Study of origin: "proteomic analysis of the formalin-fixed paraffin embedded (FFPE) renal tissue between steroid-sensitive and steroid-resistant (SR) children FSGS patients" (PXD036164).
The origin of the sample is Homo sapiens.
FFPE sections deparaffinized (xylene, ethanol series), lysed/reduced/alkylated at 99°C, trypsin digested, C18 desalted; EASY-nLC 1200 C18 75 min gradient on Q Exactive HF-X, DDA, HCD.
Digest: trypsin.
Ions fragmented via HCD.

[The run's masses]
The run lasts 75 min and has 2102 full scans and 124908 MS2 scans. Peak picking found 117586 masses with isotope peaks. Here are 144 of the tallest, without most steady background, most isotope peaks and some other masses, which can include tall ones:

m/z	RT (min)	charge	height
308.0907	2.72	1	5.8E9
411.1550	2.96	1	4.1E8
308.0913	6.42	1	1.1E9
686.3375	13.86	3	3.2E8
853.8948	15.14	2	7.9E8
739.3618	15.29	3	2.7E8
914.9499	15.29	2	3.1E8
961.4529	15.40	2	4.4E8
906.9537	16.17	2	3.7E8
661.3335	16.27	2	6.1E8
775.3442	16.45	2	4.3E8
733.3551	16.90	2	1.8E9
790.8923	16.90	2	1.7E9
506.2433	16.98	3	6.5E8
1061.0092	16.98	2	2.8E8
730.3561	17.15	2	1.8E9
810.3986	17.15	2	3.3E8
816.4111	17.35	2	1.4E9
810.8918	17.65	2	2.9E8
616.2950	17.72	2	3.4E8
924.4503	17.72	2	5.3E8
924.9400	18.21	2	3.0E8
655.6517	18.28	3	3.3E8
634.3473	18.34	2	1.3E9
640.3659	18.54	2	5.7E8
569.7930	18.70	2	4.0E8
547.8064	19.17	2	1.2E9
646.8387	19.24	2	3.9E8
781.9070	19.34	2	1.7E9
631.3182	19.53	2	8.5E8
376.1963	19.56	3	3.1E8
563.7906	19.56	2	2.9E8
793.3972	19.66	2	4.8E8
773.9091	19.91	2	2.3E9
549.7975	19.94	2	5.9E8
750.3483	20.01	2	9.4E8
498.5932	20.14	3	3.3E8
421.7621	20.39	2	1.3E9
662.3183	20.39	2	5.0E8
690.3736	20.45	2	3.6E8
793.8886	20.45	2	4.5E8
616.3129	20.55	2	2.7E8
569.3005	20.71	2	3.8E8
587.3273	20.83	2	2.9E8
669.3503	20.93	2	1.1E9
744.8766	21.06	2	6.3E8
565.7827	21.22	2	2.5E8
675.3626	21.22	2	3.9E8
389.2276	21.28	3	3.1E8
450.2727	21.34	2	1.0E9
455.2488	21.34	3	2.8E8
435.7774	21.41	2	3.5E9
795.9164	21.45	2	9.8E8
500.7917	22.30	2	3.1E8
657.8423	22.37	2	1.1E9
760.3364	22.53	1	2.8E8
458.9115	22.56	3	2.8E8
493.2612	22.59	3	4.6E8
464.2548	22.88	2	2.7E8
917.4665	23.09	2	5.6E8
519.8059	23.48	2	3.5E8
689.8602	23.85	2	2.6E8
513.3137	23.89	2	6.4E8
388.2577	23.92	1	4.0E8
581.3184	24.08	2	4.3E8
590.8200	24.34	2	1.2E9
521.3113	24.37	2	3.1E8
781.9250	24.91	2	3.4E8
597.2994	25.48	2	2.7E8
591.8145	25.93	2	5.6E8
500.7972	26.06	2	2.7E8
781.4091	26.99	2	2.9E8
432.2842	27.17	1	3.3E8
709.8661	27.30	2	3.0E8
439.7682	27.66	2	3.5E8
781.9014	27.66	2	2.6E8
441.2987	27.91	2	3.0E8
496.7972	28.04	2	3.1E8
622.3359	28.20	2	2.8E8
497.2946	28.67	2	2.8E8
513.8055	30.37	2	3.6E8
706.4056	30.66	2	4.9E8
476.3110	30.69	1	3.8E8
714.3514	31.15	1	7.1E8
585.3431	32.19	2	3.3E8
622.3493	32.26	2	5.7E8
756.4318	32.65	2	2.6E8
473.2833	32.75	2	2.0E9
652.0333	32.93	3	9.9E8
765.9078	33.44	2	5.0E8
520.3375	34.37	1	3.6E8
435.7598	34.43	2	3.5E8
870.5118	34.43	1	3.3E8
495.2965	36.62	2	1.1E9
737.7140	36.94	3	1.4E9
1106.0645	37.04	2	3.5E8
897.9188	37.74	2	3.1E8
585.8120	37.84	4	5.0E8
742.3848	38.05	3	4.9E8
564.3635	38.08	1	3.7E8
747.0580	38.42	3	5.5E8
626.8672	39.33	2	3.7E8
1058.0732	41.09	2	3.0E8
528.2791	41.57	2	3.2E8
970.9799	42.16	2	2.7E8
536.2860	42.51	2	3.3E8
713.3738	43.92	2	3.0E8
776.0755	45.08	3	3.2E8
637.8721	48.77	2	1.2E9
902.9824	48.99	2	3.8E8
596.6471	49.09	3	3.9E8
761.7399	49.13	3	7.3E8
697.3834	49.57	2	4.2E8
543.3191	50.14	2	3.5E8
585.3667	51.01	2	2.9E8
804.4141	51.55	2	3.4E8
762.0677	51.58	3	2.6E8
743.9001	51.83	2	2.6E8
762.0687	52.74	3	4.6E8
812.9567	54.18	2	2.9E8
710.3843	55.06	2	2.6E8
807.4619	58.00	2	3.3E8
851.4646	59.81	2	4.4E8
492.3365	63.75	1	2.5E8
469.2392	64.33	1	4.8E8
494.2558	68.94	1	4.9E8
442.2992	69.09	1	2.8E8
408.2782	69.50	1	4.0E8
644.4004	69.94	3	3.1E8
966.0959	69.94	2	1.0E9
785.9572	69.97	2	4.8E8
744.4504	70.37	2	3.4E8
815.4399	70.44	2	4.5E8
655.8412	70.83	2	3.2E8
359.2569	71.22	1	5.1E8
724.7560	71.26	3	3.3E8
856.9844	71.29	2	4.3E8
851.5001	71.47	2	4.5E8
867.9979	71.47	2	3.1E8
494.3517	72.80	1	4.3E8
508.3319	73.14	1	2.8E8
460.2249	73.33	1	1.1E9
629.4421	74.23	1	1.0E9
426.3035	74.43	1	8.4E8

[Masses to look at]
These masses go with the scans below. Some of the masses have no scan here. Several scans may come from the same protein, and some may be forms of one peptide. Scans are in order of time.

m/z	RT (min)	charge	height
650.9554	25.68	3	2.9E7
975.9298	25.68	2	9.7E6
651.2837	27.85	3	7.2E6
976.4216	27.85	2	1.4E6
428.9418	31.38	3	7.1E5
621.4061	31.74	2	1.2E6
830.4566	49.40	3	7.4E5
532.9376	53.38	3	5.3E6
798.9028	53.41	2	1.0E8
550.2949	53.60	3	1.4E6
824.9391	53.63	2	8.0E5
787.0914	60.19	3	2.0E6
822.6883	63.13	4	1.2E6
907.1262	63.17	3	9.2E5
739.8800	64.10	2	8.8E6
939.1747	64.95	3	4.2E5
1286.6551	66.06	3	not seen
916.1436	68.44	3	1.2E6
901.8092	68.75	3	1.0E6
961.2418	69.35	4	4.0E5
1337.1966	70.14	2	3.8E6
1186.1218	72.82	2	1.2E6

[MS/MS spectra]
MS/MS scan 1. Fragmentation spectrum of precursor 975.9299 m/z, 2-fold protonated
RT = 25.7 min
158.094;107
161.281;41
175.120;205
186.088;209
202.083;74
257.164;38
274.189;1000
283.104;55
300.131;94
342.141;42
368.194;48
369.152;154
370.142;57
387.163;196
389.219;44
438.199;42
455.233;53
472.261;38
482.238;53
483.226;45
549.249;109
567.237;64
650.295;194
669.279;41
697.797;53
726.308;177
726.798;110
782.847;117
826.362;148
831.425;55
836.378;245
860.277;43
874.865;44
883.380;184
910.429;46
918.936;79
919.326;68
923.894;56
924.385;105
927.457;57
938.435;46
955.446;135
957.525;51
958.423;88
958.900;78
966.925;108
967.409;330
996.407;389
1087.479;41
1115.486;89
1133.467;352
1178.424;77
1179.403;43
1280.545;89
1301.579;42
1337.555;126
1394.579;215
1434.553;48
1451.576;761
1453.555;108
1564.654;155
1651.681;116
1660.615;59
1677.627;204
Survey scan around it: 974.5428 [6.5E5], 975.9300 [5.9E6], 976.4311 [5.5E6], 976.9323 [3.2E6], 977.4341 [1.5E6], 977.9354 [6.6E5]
Ions assigned: [(158.094, "a2"), (175.120, "y1"), (186.088, "b2"), (202.083, "int(NS)"), (257.164, "y2-17"), (274.189, "y2"), (283.104, "b3-17"), (300.131, "b3"), (369.152, "b4-18"), (370.142, "b4-17"), (387.163, "b4"), (389.219, "y3"), (482.238, "b5-18"), (483.226, "b5-17"), (549.249, "y4"), (567.237, "y8(2+)"), (650.295, "y5"), (669.279, "y10(2+)"), (697.797, "y11(2+)"), (726.308, "y12(2+)"), (782.847, "y13(2+)"), (826.362, "y14(2+)"), (836.378, "y6"), (874.865, "y15-17(2+)"), (883.380, "y15(2+)"), (955.446, "b10"), (966.925, "p-18(2+)"), (967.409, "p-17(2+)"), (996.407, "y7"), (1087.479, "a11"), (1115.486, "b11"), (1133.467, "y8"), (1280.545, "y9"), (1337.555, "y10"), (1394.579, "y11"), (1434.553, "y12-17"), (1451.576, "y12"), (1660.615, "b15-17")]
Best match: NANSLGGGFHC(cam)WTC(cam)DVR, 99%

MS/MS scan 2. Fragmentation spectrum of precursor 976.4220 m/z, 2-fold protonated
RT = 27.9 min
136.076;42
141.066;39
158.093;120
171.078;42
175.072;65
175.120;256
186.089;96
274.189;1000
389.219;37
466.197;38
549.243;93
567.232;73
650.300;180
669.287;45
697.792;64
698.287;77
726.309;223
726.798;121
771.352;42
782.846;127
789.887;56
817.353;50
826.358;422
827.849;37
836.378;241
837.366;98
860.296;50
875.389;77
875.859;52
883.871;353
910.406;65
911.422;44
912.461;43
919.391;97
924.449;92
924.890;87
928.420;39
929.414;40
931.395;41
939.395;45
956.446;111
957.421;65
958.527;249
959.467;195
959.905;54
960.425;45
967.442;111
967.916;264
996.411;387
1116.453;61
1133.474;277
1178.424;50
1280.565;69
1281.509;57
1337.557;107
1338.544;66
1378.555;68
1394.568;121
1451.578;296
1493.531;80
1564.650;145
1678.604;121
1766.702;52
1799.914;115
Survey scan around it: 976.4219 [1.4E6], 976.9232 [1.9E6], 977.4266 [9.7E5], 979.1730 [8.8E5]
Against scan 1, this peptide measures about 0.98 Da heavier. Recurring here: scan 1's y10, y10(2+), y11, y11(2+), y12, y12(2+), y13(2+) and y14(2+). Moved by the same mass, divided by the ion's charge: scan 1's b11 to 1116.453, y15(2+) to 883.871.
Ions assigned: [(158.093, "a2"), (175.120, "y1"), (186.089, "b2"), (274.189, "y2"), (389.219, "y3"), (549.243, "y4"), (567.232, "y8(2+)"), (650.300, "y5"), (669.287, "y10(2+)"), (697.792, "y11(2+)"), (698.287, "y11(2+) M+1"), (726.309, "y12(2+)"), (782.846, "y13(2+)"), (817.353, "y14-18(2+)"), (826.358, "y14(2+)"), (836.378, "y6"), (883.871, "y15(2+)"), (919.391, "y16(2+)"), (939.395, "b10-17"), (967.916, "p-17(2+)"), (996.411, "y7"), (1116.453, "b11"), (1133.474, "y8"), (1337.557, "y10"), (1394.568, "y11"), (1451.578, "y12"), (1564.650, "y13"), (1678.604, "b15"), (1766.702, "y15")]
Best match: NAN(deam)SLGGGFHC(cam)WTC(cam)DVR, 99%

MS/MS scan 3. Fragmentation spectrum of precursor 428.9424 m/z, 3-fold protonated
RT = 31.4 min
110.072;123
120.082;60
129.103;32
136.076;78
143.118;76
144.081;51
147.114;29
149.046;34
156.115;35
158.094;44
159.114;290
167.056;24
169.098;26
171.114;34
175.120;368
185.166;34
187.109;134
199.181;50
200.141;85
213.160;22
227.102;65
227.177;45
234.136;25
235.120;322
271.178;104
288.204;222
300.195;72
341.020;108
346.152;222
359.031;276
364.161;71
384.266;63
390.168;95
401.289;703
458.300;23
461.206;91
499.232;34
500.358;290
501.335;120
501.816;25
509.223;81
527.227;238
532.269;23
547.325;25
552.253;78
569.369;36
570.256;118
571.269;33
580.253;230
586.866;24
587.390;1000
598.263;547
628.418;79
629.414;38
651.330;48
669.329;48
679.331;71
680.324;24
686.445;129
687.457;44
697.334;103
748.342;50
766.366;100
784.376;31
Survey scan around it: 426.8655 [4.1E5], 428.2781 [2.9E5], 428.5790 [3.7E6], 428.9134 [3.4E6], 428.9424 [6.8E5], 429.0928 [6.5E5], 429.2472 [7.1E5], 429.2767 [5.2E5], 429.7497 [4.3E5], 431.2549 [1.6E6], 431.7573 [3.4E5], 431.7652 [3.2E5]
Ions assigned: none
Best match: none found

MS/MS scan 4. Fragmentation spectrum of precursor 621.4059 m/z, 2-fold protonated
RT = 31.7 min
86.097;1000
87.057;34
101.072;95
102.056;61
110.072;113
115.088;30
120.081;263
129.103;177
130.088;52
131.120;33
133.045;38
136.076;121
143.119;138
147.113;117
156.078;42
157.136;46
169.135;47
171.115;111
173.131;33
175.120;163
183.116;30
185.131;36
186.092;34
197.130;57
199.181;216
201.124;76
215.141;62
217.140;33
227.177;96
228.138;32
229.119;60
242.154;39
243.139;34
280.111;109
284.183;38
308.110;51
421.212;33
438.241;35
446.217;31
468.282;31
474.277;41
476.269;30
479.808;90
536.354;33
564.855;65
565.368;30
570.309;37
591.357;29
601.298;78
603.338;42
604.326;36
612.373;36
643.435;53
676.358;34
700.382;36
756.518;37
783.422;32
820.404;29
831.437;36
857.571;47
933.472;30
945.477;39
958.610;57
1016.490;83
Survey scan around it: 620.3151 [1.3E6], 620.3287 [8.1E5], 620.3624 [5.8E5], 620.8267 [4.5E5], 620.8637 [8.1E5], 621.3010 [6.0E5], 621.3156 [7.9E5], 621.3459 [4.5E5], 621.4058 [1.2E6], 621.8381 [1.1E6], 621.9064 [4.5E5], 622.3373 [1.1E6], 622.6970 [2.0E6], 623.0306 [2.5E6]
Ions assigned: [(86.097, "L/I immonium"), (87.057, "N immonium"), (143.119, "a2"), (171.115, "b2"), (175.120, "y1"), (468.282, "b5-18"), (479.808, "y8(2+)"), (536.354, "y9(2+)"), (564.855, "y10(2+)"), (643.435, "y5"), (756.518, "y6"), (857.571, "y7"), (958.610, "y8")]
Best match: LGITTIK(me)VNIR, 85%

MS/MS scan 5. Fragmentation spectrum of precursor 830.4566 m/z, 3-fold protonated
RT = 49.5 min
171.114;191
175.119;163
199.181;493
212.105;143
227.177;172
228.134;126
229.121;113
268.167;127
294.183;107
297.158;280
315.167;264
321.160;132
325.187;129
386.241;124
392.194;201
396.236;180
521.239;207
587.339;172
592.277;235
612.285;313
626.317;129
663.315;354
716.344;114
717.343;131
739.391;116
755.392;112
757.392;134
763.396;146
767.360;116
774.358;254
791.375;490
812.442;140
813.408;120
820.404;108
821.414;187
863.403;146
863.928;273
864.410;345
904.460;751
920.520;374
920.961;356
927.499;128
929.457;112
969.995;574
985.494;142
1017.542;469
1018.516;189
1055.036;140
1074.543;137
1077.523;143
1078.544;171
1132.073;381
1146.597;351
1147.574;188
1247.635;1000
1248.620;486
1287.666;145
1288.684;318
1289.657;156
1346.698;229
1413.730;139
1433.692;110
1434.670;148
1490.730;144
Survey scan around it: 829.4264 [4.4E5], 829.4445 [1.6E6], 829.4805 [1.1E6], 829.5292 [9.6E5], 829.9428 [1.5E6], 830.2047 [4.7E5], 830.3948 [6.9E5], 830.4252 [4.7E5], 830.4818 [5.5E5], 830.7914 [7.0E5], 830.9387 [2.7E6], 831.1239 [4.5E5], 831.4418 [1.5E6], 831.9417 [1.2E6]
Ions assigned: [(199.181, "a2"), (227.177, "b2"), (294.183, "y2"), (763.396, "y12(2+)"), (820.404, "y13(2+)"), (863.928, "y14(2+)"), (969.995, "y16(2+)"), (1017.542, "y17-18(2+)"), (1055.036, "y18(2+)"), (1132.073, "y20(2+)")]
Best match: IIGPGIVLSNPDRPC(cam)HQIDLFK, 80%

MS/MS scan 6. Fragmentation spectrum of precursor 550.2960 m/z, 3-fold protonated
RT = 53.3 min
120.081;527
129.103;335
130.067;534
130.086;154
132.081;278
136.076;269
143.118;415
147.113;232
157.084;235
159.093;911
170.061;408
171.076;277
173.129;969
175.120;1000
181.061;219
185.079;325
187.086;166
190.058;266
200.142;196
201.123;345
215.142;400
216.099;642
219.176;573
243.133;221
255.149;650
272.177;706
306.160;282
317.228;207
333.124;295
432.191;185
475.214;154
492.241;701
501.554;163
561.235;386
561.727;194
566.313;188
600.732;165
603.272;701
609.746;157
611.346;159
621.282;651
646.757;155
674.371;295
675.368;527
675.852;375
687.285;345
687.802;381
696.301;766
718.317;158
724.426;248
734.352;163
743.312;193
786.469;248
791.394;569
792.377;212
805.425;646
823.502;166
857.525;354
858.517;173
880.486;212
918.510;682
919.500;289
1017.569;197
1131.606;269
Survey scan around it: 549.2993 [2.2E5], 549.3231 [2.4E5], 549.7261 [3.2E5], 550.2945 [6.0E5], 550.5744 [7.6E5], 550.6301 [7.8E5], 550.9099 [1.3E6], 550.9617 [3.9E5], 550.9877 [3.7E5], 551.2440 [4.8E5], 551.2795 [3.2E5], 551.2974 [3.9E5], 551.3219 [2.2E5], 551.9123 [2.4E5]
Ions assigned: [(159.093, "W immonium"), (175.120, "y1"), (272.177, "a2"), (317.228, "y2"), (333.124, "int(SMN)"), (432.191, "int(SMNV)"), (566.313, "y9(2+)"), (674.371, "y5"), (805.425, "y6"), (918.510, "y7"), (1017.569, "y8"), (1131.606, "y9")]
Best match: WLSMNVLMLDEK(me)R, 85%

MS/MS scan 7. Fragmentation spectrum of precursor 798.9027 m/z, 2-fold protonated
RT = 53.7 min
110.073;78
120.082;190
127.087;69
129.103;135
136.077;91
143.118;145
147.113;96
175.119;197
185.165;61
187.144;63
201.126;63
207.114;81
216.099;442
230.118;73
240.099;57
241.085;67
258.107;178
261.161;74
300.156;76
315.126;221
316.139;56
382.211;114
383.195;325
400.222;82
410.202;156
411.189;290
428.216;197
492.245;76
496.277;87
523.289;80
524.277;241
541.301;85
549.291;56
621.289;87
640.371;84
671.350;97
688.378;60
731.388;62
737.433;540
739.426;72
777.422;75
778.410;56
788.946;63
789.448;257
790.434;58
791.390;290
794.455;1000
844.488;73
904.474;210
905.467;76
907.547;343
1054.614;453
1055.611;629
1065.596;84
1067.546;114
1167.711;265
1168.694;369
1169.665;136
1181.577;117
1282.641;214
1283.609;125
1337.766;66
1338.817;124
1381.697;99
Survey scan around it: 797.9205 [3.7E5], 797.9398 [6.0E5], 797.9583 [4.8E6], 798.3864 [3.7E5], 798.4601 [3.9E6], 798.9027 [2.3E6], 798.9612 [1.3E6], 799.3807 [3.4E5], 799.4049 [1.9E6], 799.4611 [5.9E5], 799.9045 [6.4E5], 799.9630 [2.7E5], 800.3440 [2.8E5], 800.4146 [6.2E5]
Ions assigned: [(136.077, "Y immonium"), (175.119, "y1"), (216.099, "b2"), (492.245, "y3"), (621.289, "y4"), (791.390, "y6"), (904.474, "y7"), (1067.546, "y8"), (1181.577, "y9"), (1282.641, "y10"), (1381.697, "y11")]
Best match: SQVTNYLGIEWMR, 99%

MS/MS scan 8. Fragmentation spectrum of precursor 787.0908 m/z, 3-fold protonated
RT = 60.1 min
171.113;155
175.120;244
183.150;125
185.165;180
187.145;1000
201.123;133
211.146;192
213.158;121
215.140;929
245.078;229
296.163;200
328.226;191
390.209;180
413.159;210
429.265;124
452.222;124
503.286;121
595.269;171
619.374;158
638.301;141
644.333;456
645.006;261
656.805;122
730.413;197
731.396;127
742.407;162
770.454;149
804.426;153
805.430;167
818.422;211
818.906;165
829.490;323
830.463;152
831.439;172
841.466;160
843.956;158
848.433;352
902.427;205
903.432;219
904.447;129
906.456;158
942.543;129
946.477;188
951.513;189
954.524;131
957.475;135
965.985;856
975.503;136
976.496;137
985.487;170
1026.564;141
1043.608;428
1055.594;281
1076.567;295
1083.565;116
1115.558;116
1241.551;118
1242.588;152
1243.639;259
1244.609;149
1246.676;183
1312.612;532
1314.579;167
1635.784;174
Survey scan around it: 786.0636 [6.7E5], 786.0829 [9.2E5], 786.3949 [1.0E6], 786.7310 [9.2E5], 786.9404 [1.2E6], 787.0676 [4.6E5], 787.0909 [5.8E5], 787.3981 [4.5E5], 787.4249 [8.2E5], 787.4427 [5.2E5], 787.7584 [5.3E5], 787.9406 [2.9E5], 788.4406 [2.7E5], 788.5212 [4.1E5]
Ions assigned: [(187.145, "a2"), (215.140, "b2"), (296.163, "int(TPP)"), (328.226, "b3"), (429.265, "b4"), (452.222, "y4"), (638.301, "y5"), (656.805, "y11(2+)"), (818.422, "y14(2+)"), (848.433, "y7"), (954.524, "b17(2+)"), (957.475, "y17-17(2+)"), (965.985, "y17(2+)"), (985.487, "y8"), (1312.612, "y11")]
Best match: TIITPPTPIIPDDHPLWMSSK, 90%

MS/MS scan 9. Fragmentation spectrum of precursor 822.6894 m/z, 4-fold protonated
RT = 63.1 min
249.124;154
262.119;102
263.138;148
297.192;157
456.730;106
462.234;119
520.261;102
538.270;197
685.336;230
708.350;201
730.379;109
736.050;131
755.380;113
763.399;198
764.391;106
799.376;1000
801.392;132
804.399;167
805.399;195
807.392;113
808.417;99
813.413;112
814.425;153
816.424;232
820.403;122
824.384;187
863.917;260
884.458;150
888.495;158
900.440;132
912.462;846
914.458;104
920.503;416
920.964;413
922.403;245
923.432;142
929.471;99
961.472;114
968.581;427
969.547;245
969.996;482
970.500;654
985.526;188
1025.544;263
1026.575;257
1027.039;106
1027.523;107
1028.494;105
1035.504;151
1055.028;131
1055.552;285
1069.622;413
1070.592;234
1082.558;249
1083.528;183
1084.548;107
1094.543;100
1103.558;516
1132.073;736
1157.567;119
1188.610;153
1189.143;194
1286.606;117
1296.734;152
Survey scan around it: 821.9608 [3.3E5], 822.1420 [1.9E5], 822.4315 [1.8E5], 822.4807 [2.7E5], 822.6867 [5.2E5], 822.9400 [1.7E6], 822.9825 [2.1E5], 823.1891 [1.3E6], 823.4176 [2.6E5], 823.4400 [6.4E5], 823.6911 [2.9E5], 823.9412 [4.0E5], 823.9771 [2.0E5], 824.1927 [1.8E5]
Ions assigned: [(456.730, "b8(2+)"), (520.261, "b5-18"), (538.270, "b5"), (685.336, "b6"), (736.050, "y19(3+)"), (799.376, "b7"), (820.403, "y13(2+)"), (863.917, "y14(2+)"), (884.458, "a8"), (912.462, "b8"), (961.472, "y16-17(2+)"), (969.996, "y16(2+)"), (970.500, "y16(2+) M+1"), (1025.544, "b9"), (1082.558, "b10"), (1103.558, "y19(2+)"), (1132.073, "y20(2+)"), (1157.567, "y9"), (1188.610, "y21(2+)")]
Best match: HIDATFNIIGPGIVLSNPDRPC(cam)HQIDLFK, 90%

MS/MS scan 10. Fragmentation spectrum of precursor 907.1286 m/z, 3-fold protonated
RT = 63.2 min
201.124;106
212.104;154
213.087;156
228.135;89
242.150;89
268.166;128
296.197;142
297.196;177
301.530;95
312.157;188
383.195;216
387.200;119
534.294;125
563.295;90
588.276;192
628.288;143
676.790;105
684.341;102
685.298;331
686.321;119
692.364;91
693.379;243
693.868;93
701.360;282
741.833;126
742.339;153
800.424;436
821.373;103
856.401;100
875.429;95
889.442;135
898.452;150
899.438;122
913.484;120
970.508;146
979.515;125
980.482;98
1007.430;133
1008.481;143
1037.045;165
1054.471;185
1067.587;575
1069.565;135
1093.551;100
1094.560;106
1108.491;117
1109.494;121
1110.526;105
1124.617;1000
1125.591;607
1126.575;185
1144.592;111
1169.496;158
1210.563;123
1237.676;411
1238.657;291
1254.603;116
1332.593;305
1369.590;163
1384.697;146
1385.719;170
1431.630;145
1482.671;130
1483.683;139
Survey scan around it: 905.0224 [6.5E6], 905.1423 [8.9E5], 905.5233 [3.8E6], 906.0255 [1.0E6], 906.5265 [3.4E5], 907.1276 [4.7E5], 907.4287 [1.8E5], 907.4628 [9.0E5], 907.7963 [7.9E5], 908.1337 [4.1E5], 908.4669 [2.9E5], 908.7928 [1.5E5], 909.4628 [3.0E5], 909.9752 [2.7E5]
Ions assigned: [(201.124, "int(LS)"), (212.104, "int(PN)"), (213.087, "b2"), (228.135, "int(NI)"), (268.166, "int(IGP)"), (387.200, "y3"), (534.294, "y10(2+)"), (588.276, "y5"), (676.790, "b12-17(2+)"), (684.341, "y6-17"), (685.298, "b12(2+)"), (701.360, "y6"), (741.833, "b13(2+)"), (742.339, "b13(2+) M+1"), (800.424, "y7"), (821.373, "b7"), (875.429, "b16(2+)"), (1007.430, "b9"), (1067.587, "y10"), (1108.491, "b10"), (1109.494, "b10 M+1"), (1124.617, "y11"), (1237.676, "y12"), (1369.590, "b12"), (1482.671, "b13"), (1483.683, "b13 M+1")]
Best match: DPNPM(ox)HIDATFNIIGPGIVLSNPDR, 65%; alternatively DPNP(ox)MHIDATFNIIGPGIVLSNPDR, 30%

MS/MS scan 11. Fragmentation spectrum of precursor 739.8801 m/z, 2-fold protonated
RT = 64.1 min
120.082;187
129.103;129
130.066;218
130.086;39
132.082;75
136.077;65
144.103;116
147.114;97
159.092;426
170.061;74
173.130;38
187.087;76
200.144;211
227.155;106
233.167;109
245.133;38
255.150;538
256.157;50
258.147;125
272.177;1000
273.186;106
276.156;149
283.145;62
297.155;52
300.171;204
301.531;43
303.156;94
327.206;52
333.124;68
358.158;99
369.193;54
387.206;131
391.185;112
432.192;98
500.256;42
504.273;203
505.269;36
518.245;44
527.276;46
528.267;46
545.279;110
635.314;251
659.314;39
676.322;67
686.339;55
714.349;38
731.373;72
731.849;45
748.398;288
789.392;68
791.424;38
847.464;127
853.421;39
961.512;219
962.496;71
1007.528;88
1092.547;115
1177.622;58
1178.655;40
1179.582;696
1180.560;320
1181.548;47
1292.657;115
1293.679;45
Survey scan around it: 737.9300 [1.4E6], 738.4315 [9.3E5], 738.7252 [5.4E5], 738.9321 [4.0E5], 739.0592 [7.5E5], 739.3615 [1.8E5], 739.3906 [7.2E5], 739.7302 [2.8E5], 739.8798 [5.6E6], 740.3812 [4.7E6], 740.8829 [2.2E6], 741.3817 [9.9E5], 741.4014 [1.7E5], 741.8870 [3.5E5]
Against scan 6, this peptide measures about 170.12 Da lighter. Moved by the same mass: that scan's y6 to 635.314 (y5 here), y7 to 748.398 (y6 here), y8 to 847.464 (y7 here).
Ions assigned: [(129.103, "y1-18"), (130.086, "y1-17"), (147.114, "y1"), (159.092, "W immonium"), (245.133, "int(LM)"), (258.147, "y2-18"), (272.177, "a2"), (276.156, "y2"), (300.171, "b2"), (327.206, "int(NVL)"), (333.124, "int(SMN)"), (369.193, "b3-18"), (387.206, "b3"), (391.185, "y3"), (432.192, "int(SMNV)"), (504.273, "y4"), (518.245, "b4"), (635.314, "y5"), (731.373, "p-17(2+)"), (748.398, "y6"), (847.464, "y7"), (961.512, "y8"), (1092.547, "y9"), (1179.582, "y10"), (1292.657, "y11")]
Best match: WLSMNVLMLDEK, 99%

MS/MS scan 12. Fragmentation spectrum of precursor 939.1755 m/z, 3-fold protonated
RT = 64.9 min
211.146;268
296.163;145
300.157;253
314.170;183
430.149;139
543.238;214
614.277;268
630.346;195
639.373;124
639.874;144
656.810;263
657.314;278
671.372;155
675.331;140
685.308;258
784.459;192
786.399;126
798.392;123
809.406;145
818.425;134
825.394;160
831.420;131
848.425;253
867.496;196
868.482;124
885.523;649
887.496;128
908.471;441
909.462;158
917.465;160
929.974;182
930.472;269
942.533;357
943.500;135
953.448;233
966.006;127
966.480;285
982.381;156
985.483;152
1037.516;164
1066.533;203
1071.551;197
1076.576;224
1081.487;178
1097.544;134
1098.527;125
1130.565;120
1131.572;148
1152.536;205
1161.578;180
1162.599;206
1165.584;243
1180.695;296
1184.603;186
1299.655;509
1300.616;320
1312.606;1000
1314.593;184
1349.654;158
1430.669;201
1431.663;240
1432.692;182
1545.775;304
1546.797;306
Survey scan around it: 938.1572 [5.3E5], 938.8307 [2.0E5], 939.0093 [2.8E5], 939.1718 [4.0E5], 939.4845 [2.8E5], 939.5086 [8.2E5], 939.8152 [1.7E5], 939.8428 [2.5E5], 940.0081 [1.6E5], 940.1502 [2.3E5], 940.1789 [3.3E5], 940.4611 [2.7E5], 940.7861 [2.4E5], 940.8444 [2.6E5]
Ions assigned: [(296.163, "int(TPP)"), (639.373, "b12(2+)"), (639.874, "b12(2+) M+1"), (656.810, "y11(2+)"), (657.314, "y11(2+) M+1"), (784.459, "b7"), (809.406, "y14-18(2+)"), (818.425, "y14(2+)"), (831.420, "y7-17"), (848.425, "y7"), (867.496, "b8-18"), (868.482, "b8-17"), (885.523, "b8"), (908.471, "y16-18(2+)"), (917.465, "y16(2+)"), (966.006, "y17(2+)"), (985.483, "y8"), (1180.695, "b11"), (1312.606, "y11")]
Best match: K(me)AGWTIITPPTPIIPDDHPLWMSSK, 35%

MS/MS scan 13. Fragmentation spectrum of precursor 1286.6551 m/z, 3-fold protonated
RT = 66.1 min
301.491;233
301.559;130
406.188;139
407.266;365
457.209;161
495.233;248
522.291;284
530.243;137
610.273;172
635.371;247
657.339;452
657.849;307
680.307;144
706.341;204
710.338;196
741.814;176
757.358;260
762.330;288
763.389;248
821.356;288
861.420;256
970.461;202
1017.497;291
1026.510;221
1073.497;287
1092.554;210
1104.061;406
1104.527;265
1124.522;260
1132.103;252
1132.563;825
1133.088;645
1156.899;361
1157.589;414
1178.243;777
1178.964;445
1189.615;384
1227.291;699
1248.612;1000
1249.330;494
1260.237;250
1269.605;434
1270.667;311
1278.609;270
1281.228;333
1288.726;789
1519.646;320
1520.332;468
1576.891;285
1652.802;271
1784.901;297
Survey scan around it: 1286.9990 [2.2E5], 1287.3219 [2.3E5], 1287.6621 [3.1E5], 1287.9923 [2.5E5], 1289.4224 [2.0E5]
Ions assigned: [(407.266, "y3"), (522.291, "y4"), (635.371, "y5"), (657.339, "y10(2+)"), (706.341, "y11-17(2+)"), (763.389, "y12(2+)"), (821.356, "b7"), (1132.103, "y20(2+)"), (1157.589, "y9"), (1652.802, "b15")]
Best match: DPNPM(ox)HIDATFNIIGPGIVLSNPDRPC(cam)HQIDLFK, 90%

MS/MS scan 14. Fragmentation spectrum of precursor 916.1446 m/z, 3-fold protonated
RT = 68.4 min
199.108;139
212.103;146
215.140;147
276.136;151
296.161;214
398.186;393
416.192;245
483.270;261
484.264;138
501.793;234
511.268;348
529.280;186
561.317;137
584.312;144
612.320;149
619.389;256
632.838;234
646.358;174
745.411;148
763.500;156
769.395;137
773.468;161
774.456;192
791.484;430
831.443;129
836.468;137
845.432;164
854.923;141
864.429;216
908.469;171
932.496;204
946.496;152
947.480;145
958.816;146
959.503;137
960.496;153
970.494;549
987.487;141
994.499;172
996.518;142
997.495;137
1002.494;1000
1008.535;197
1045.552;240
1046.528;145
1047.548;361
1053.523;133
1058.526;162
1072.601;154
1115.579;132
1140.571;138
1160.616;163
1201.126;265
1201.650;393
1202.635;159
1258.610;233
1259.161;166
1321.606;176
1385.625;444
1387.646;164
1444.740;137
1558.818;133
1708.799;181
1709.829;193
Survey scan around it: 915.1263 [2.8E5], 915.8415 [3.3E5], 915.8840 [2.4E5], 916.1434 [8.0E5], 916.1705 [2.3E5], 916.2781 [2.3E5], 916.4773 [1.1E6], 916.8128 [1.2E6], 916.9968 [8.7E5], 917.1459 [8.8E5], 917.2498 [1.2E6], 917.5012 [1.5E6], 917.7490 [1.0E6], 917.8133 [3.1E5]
Ions assigned: [(296.161, "int(TPP)"), (398.186, "b4-18"), (416.192, "b4"), (511.268, "b5-18"), (529.280, "b5"), (854.923, "y14(2+)"), (864.429, "y7"), (970.494, "y17-64(2+)"), (1002.494, "y17(2+)"), (1058.526, "y8"), (1385.625, "y11")]
Best match: AGWTIITPPTPIIPDDH(cam)PLWM(ox)SSK, 35%

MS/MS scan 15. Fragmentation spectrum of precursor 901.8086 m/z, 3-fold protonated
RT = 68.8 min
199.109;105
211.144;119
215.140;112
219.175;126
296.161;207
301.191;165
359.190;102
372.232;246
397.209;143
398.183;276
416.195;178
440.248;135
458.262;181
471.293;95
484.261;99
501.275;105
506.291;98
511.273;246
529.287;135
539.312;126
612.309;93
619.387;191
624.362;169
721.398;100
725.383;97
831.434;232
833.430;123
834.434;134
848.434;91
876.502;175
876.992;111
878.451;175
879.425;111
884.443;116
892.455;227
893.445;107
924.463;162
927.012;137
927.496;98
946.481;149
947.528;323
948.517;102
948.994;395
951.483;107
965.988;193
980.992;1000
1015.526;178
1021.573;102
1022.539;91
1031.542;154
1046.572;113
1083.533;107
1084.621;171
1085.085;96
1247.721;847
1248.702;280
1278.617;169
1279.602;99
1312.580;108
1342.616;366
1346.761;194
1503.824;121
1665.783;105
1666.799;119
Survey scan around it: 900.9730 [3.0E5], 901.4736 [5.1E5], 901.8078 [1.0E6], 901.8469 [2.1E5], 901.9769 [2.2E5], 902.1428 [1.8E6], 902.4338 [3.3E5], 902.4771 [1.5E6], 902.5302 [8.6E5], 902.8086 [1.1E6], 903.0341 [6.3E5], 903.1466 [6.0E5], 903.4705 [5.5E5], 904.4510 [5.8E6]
Ions assigned: none
Best match: no confident match

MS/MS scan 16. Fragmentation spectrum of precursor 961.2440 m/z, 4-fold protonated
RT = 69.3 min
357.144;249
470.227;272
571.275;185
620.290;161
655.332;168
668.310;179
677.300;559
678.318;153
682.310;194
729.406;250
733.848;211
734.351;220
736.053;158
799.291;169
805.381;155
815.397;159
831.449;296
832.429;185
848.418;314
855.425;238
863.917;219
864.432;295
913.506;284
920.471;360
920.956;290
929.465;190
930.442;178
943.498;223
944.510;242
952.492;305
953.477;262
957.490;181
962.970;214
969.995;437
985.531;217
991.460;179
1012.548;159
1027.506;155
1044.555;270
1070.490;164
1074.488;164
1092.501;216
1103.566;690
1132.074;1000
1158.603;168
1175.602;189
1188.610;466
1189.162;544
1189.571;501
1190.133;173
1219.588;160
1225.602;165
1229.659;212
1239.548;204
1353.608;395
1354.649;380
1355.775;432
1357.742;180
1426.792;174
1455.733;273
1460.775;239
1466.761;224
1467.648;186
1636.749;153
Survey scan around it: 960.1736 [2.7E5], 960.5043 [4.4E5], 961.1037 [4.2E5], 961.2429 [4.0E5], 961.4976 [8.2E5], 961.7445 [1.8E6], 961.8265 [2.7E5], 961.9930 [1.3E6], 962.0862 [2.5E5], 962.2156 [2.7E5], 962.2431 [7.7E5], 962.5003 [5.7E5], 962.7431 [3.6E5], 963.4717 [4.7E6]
Compared with scan 9, the neutral mass is about 554.22 Da heavier. The peaks in common include scan 9's y14(2+), y16(2+), y19(2+), y19(3+), y20(2+) and y21(2+). Shifted by that mass, divided by the ion's charge: that scan's b6 to 1239.548 (b11 here), b7 to 1353.608 (b12 here), b8(2+) to 733.848 (b13(2+) here), b10 to 1636.749 (b15 here).
Ions assigned: [(677.300, "b12(2+)"), (733.848, "b13(2+)"), (734.351, "b13(2+) M+1"), (736.053, "y19(3+)"), (805.381, "b7"), (863.917, "y14(2+)"), (920.471, "y15(2+)"), (969.995, "y16(2+)"), (1074.488, "b10-18"), (1103.566, "y19(2+)"), (1132.074, "y20(2+)"), (1188.610, "y21(2+)"), (1239.548, "b11"), (1353.608, "b12"), (1636.749, "b15")]
Best match: DPNPMHIDATFNIIGPGIVLSNPDRPC(cam)HQIDLFK, 90%

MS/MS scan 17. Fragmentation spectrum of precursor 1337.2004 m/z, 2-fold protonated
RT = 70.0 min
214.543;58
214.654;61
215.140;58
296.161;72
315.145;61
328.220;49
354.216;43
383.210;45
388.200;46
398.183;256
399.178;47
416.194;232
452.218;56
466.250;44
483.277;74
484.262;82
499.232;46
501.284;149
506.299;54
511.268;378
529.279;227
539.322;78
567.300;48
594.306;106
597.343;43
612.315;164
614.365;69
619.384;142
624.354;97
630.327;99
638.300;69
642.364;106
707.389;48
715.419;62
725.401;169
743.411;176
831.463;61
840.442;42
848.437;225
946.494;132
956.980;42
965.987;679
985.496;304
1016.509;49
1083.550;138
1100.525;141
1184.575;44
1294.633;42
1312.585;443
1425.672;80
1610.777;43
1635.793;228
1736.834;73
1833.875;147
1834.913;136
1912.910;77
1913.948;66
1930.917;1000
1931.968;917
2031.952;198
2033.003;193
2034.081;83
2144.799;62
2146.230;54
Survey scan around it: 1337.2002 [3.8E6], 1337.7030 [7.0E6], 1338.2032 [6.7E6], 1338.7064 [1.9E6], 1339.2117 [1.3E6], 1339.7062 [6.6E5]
Relative to scan 8, this peptide measures about 314.14 Da heavier. Recurring here: scan 8's y4, y5, y7, y8, y11 and y17(2+). Shifted by that mass: that scan's b2 to 529.279 (b5 here), b3 to 642.364 (b6 here), b4 to 743.411 (b7 here).
Ions assigned: [(215.140, "int(TI)"), (296.161, "int(TPP)"), (315.145, "b3"), (388.200, "a4"), (398.183, "b4-18"), (416.194, "b4"), (452.218, "y4"), (501.284, "a5"), (506.299, "int(PPTPI)"), (511.268, "b5-18"), (529.279, "b5"), (614.365, "a6"), (619.384, "int(PPTPII)"), (624.354, "b6-18"), (638.300, "y5"), (642.364, "b6"), (715.419, "a7"), (725.401, "b7-18"), (743.411, "b7"), (848.437, "y7"), (956.980, "y17-18(2+)"), (965.987, "y17(2+)"), (985.496, "y8"), (1016.509, "y18(2+)"), (1100.525, "y9"), (1312.585, "y11"), (1425.672, "y12"), (1635.793, "y14"), (1736.834, "y15"), (1913.948, "y17-17")]
Best match: AGWTIITPPTPIIPDDHPLWMSSK, 99%

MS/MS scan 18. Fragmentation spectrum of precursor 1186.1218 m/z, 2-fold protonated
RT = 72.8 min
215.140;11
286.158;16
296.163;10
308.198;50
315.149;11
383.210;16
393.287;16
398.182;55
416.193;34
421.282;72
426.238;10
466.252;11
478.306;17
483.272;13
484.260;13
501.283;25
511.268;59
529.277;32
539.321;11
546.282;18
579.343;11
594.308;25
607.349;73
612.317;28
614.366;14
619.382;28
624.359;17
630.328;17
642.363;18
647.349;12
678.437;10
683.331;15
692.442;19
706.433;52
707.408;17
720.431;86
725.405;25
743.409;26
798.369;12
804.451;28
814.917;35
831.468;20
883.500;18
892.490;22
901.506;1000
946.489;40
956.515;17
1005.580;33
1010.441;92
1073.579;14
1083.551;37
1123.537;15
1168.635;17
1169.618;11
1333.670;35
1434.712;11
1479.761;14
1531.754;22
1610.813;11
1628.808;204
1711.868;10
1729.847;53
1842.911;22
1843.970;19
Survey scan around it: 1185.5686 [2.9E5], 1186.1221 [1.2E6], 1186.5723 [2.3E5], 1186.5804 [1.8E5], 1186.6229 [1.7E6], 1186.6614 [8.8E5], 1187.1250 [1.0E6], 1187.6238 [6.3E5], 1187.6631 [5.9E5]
Against scan 17, the neutral mass is about 302.16 Da lighter. Shared peaks include that scan's b3, b4, b5, b6 and b7. Moved by the same mass: scan 17's y7 to 546.282 (y4 here), y8 to 683.331 (y5 here), y9 to 798.369 (y6 here), y11 to 1010.441 (y8 here), y12 to 1123.537 (y9 here).
Ions assigned: [(296.163, "int(TPP)"), (315.149, "b3"), (398.182, "b4-18"), (416.193, "b4"), (421.282, "int(PIIP)"), (501.283, "a5"), (511.268, "b5-18"), (529.277, "b5"), (546.282, "y4"), (614.366, "a6"), (619.382, "int(PPTPII)"), (624.359, "b6-18"), (642.363, "b6"), (683.331, "y5"), (725.405, "b7-18"), (743.409, "b7"), (798.369, "y6"), (814.917, "y14(2+)"), (1010.441, "y8"), (1123.537, "y9"), (1333.670, "y11"), (1434.712, "y12"), (1531.754, "y13"), (1610.813, "y14-18"), (1628.808, "y14"), (1711.868, "y15-18"), (1729.847, "y15"), (1842.911, "y16")]
Best match: AGWTIITPPTPIIPDDHPLWM, 99%

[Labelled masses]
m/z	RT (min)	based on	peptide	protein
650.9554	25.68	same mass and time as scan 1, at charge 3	NANSLGGGFHC(cam)WTC(cam)DVR	GATM
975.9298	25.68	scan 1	NANSLGGGFHC(cam)WTC(cam)DVR	GATM
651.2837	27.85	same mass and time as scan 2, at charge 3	NAN(deam)SLGGGFHC(cam)WTC(cam)DVR	GATM
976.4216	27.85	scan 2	NAN(deam)SLGGGFHC(cam)WTC(cam)DVR	GATM
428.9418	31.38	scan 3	unlabelled	-
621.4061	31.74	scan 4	LGITTIK(me)VNIR	GATM
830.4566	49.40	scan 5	IIGPGIVLSNPDRPC(cam)HQIDLFK (uncertain)	GATM, if the peptide is right
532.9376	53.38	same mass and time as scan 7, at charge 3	SQVTNYLGIEWMR	GATM
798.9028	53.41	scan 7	SQVTNYLGIEWMR	GATM
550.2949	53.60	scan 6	WLSMNVLMLDEK(me)R	GATM
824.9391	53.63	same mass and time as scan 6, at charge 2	WLSMNVLMLDEK(me)R	GATM
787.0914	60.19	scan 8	TIITPPTPIIPDDHPLWMSSK	GATM
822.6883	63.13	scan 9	HIDATFNIIGPGIVLSNPDRPC(cam)HQIDLFK	GATM
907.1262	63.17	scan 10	DPNPM(ox)HIDATFNIIGPGIVLSNPDR (site uncertain)	GATM
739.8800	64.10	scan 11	WLSMNVLMLDEK	GATM
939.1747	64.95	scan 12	K(me)AGWTIITPPTPIIPDDHPLWMSSK (only a guess)	GATM, if the peptide is right
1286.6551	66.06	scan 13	DPNPM(ox)HIDATFNIIGPGIVLSNPDRPC(cam)HQIDLFK	GATM
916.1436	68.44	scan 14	AGWTIITPPTPIIPDDH(cam)PLWM(ox)SSK (only a guess)	GATM, if the peptide is right
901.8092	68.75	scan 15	unlabelled	-
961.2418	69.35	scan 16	DPNPMHIDATFNIIGPGIVLSNPDRPC(cam)HQIDLFK	GATM
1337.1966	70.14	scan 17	AGWTIITPPTPIIPDDHPLWMSSK	GATM
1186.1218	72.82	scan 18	AGWTIITPPTPIIPDDHPLWM	GATM

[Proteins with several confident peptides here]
- Scans 1, 2, 4, 6, 7, 8, 9, 10, 11, 13, 16, 17 and 18: 11 peptides of Glycine amidinotransferase, mitochondrial (GATM, P50440). These scans cover residues 270-282, 298-331, 333-369 and 386-413 of its 423 residues. Scans 5, 12 and 14 may belong here too.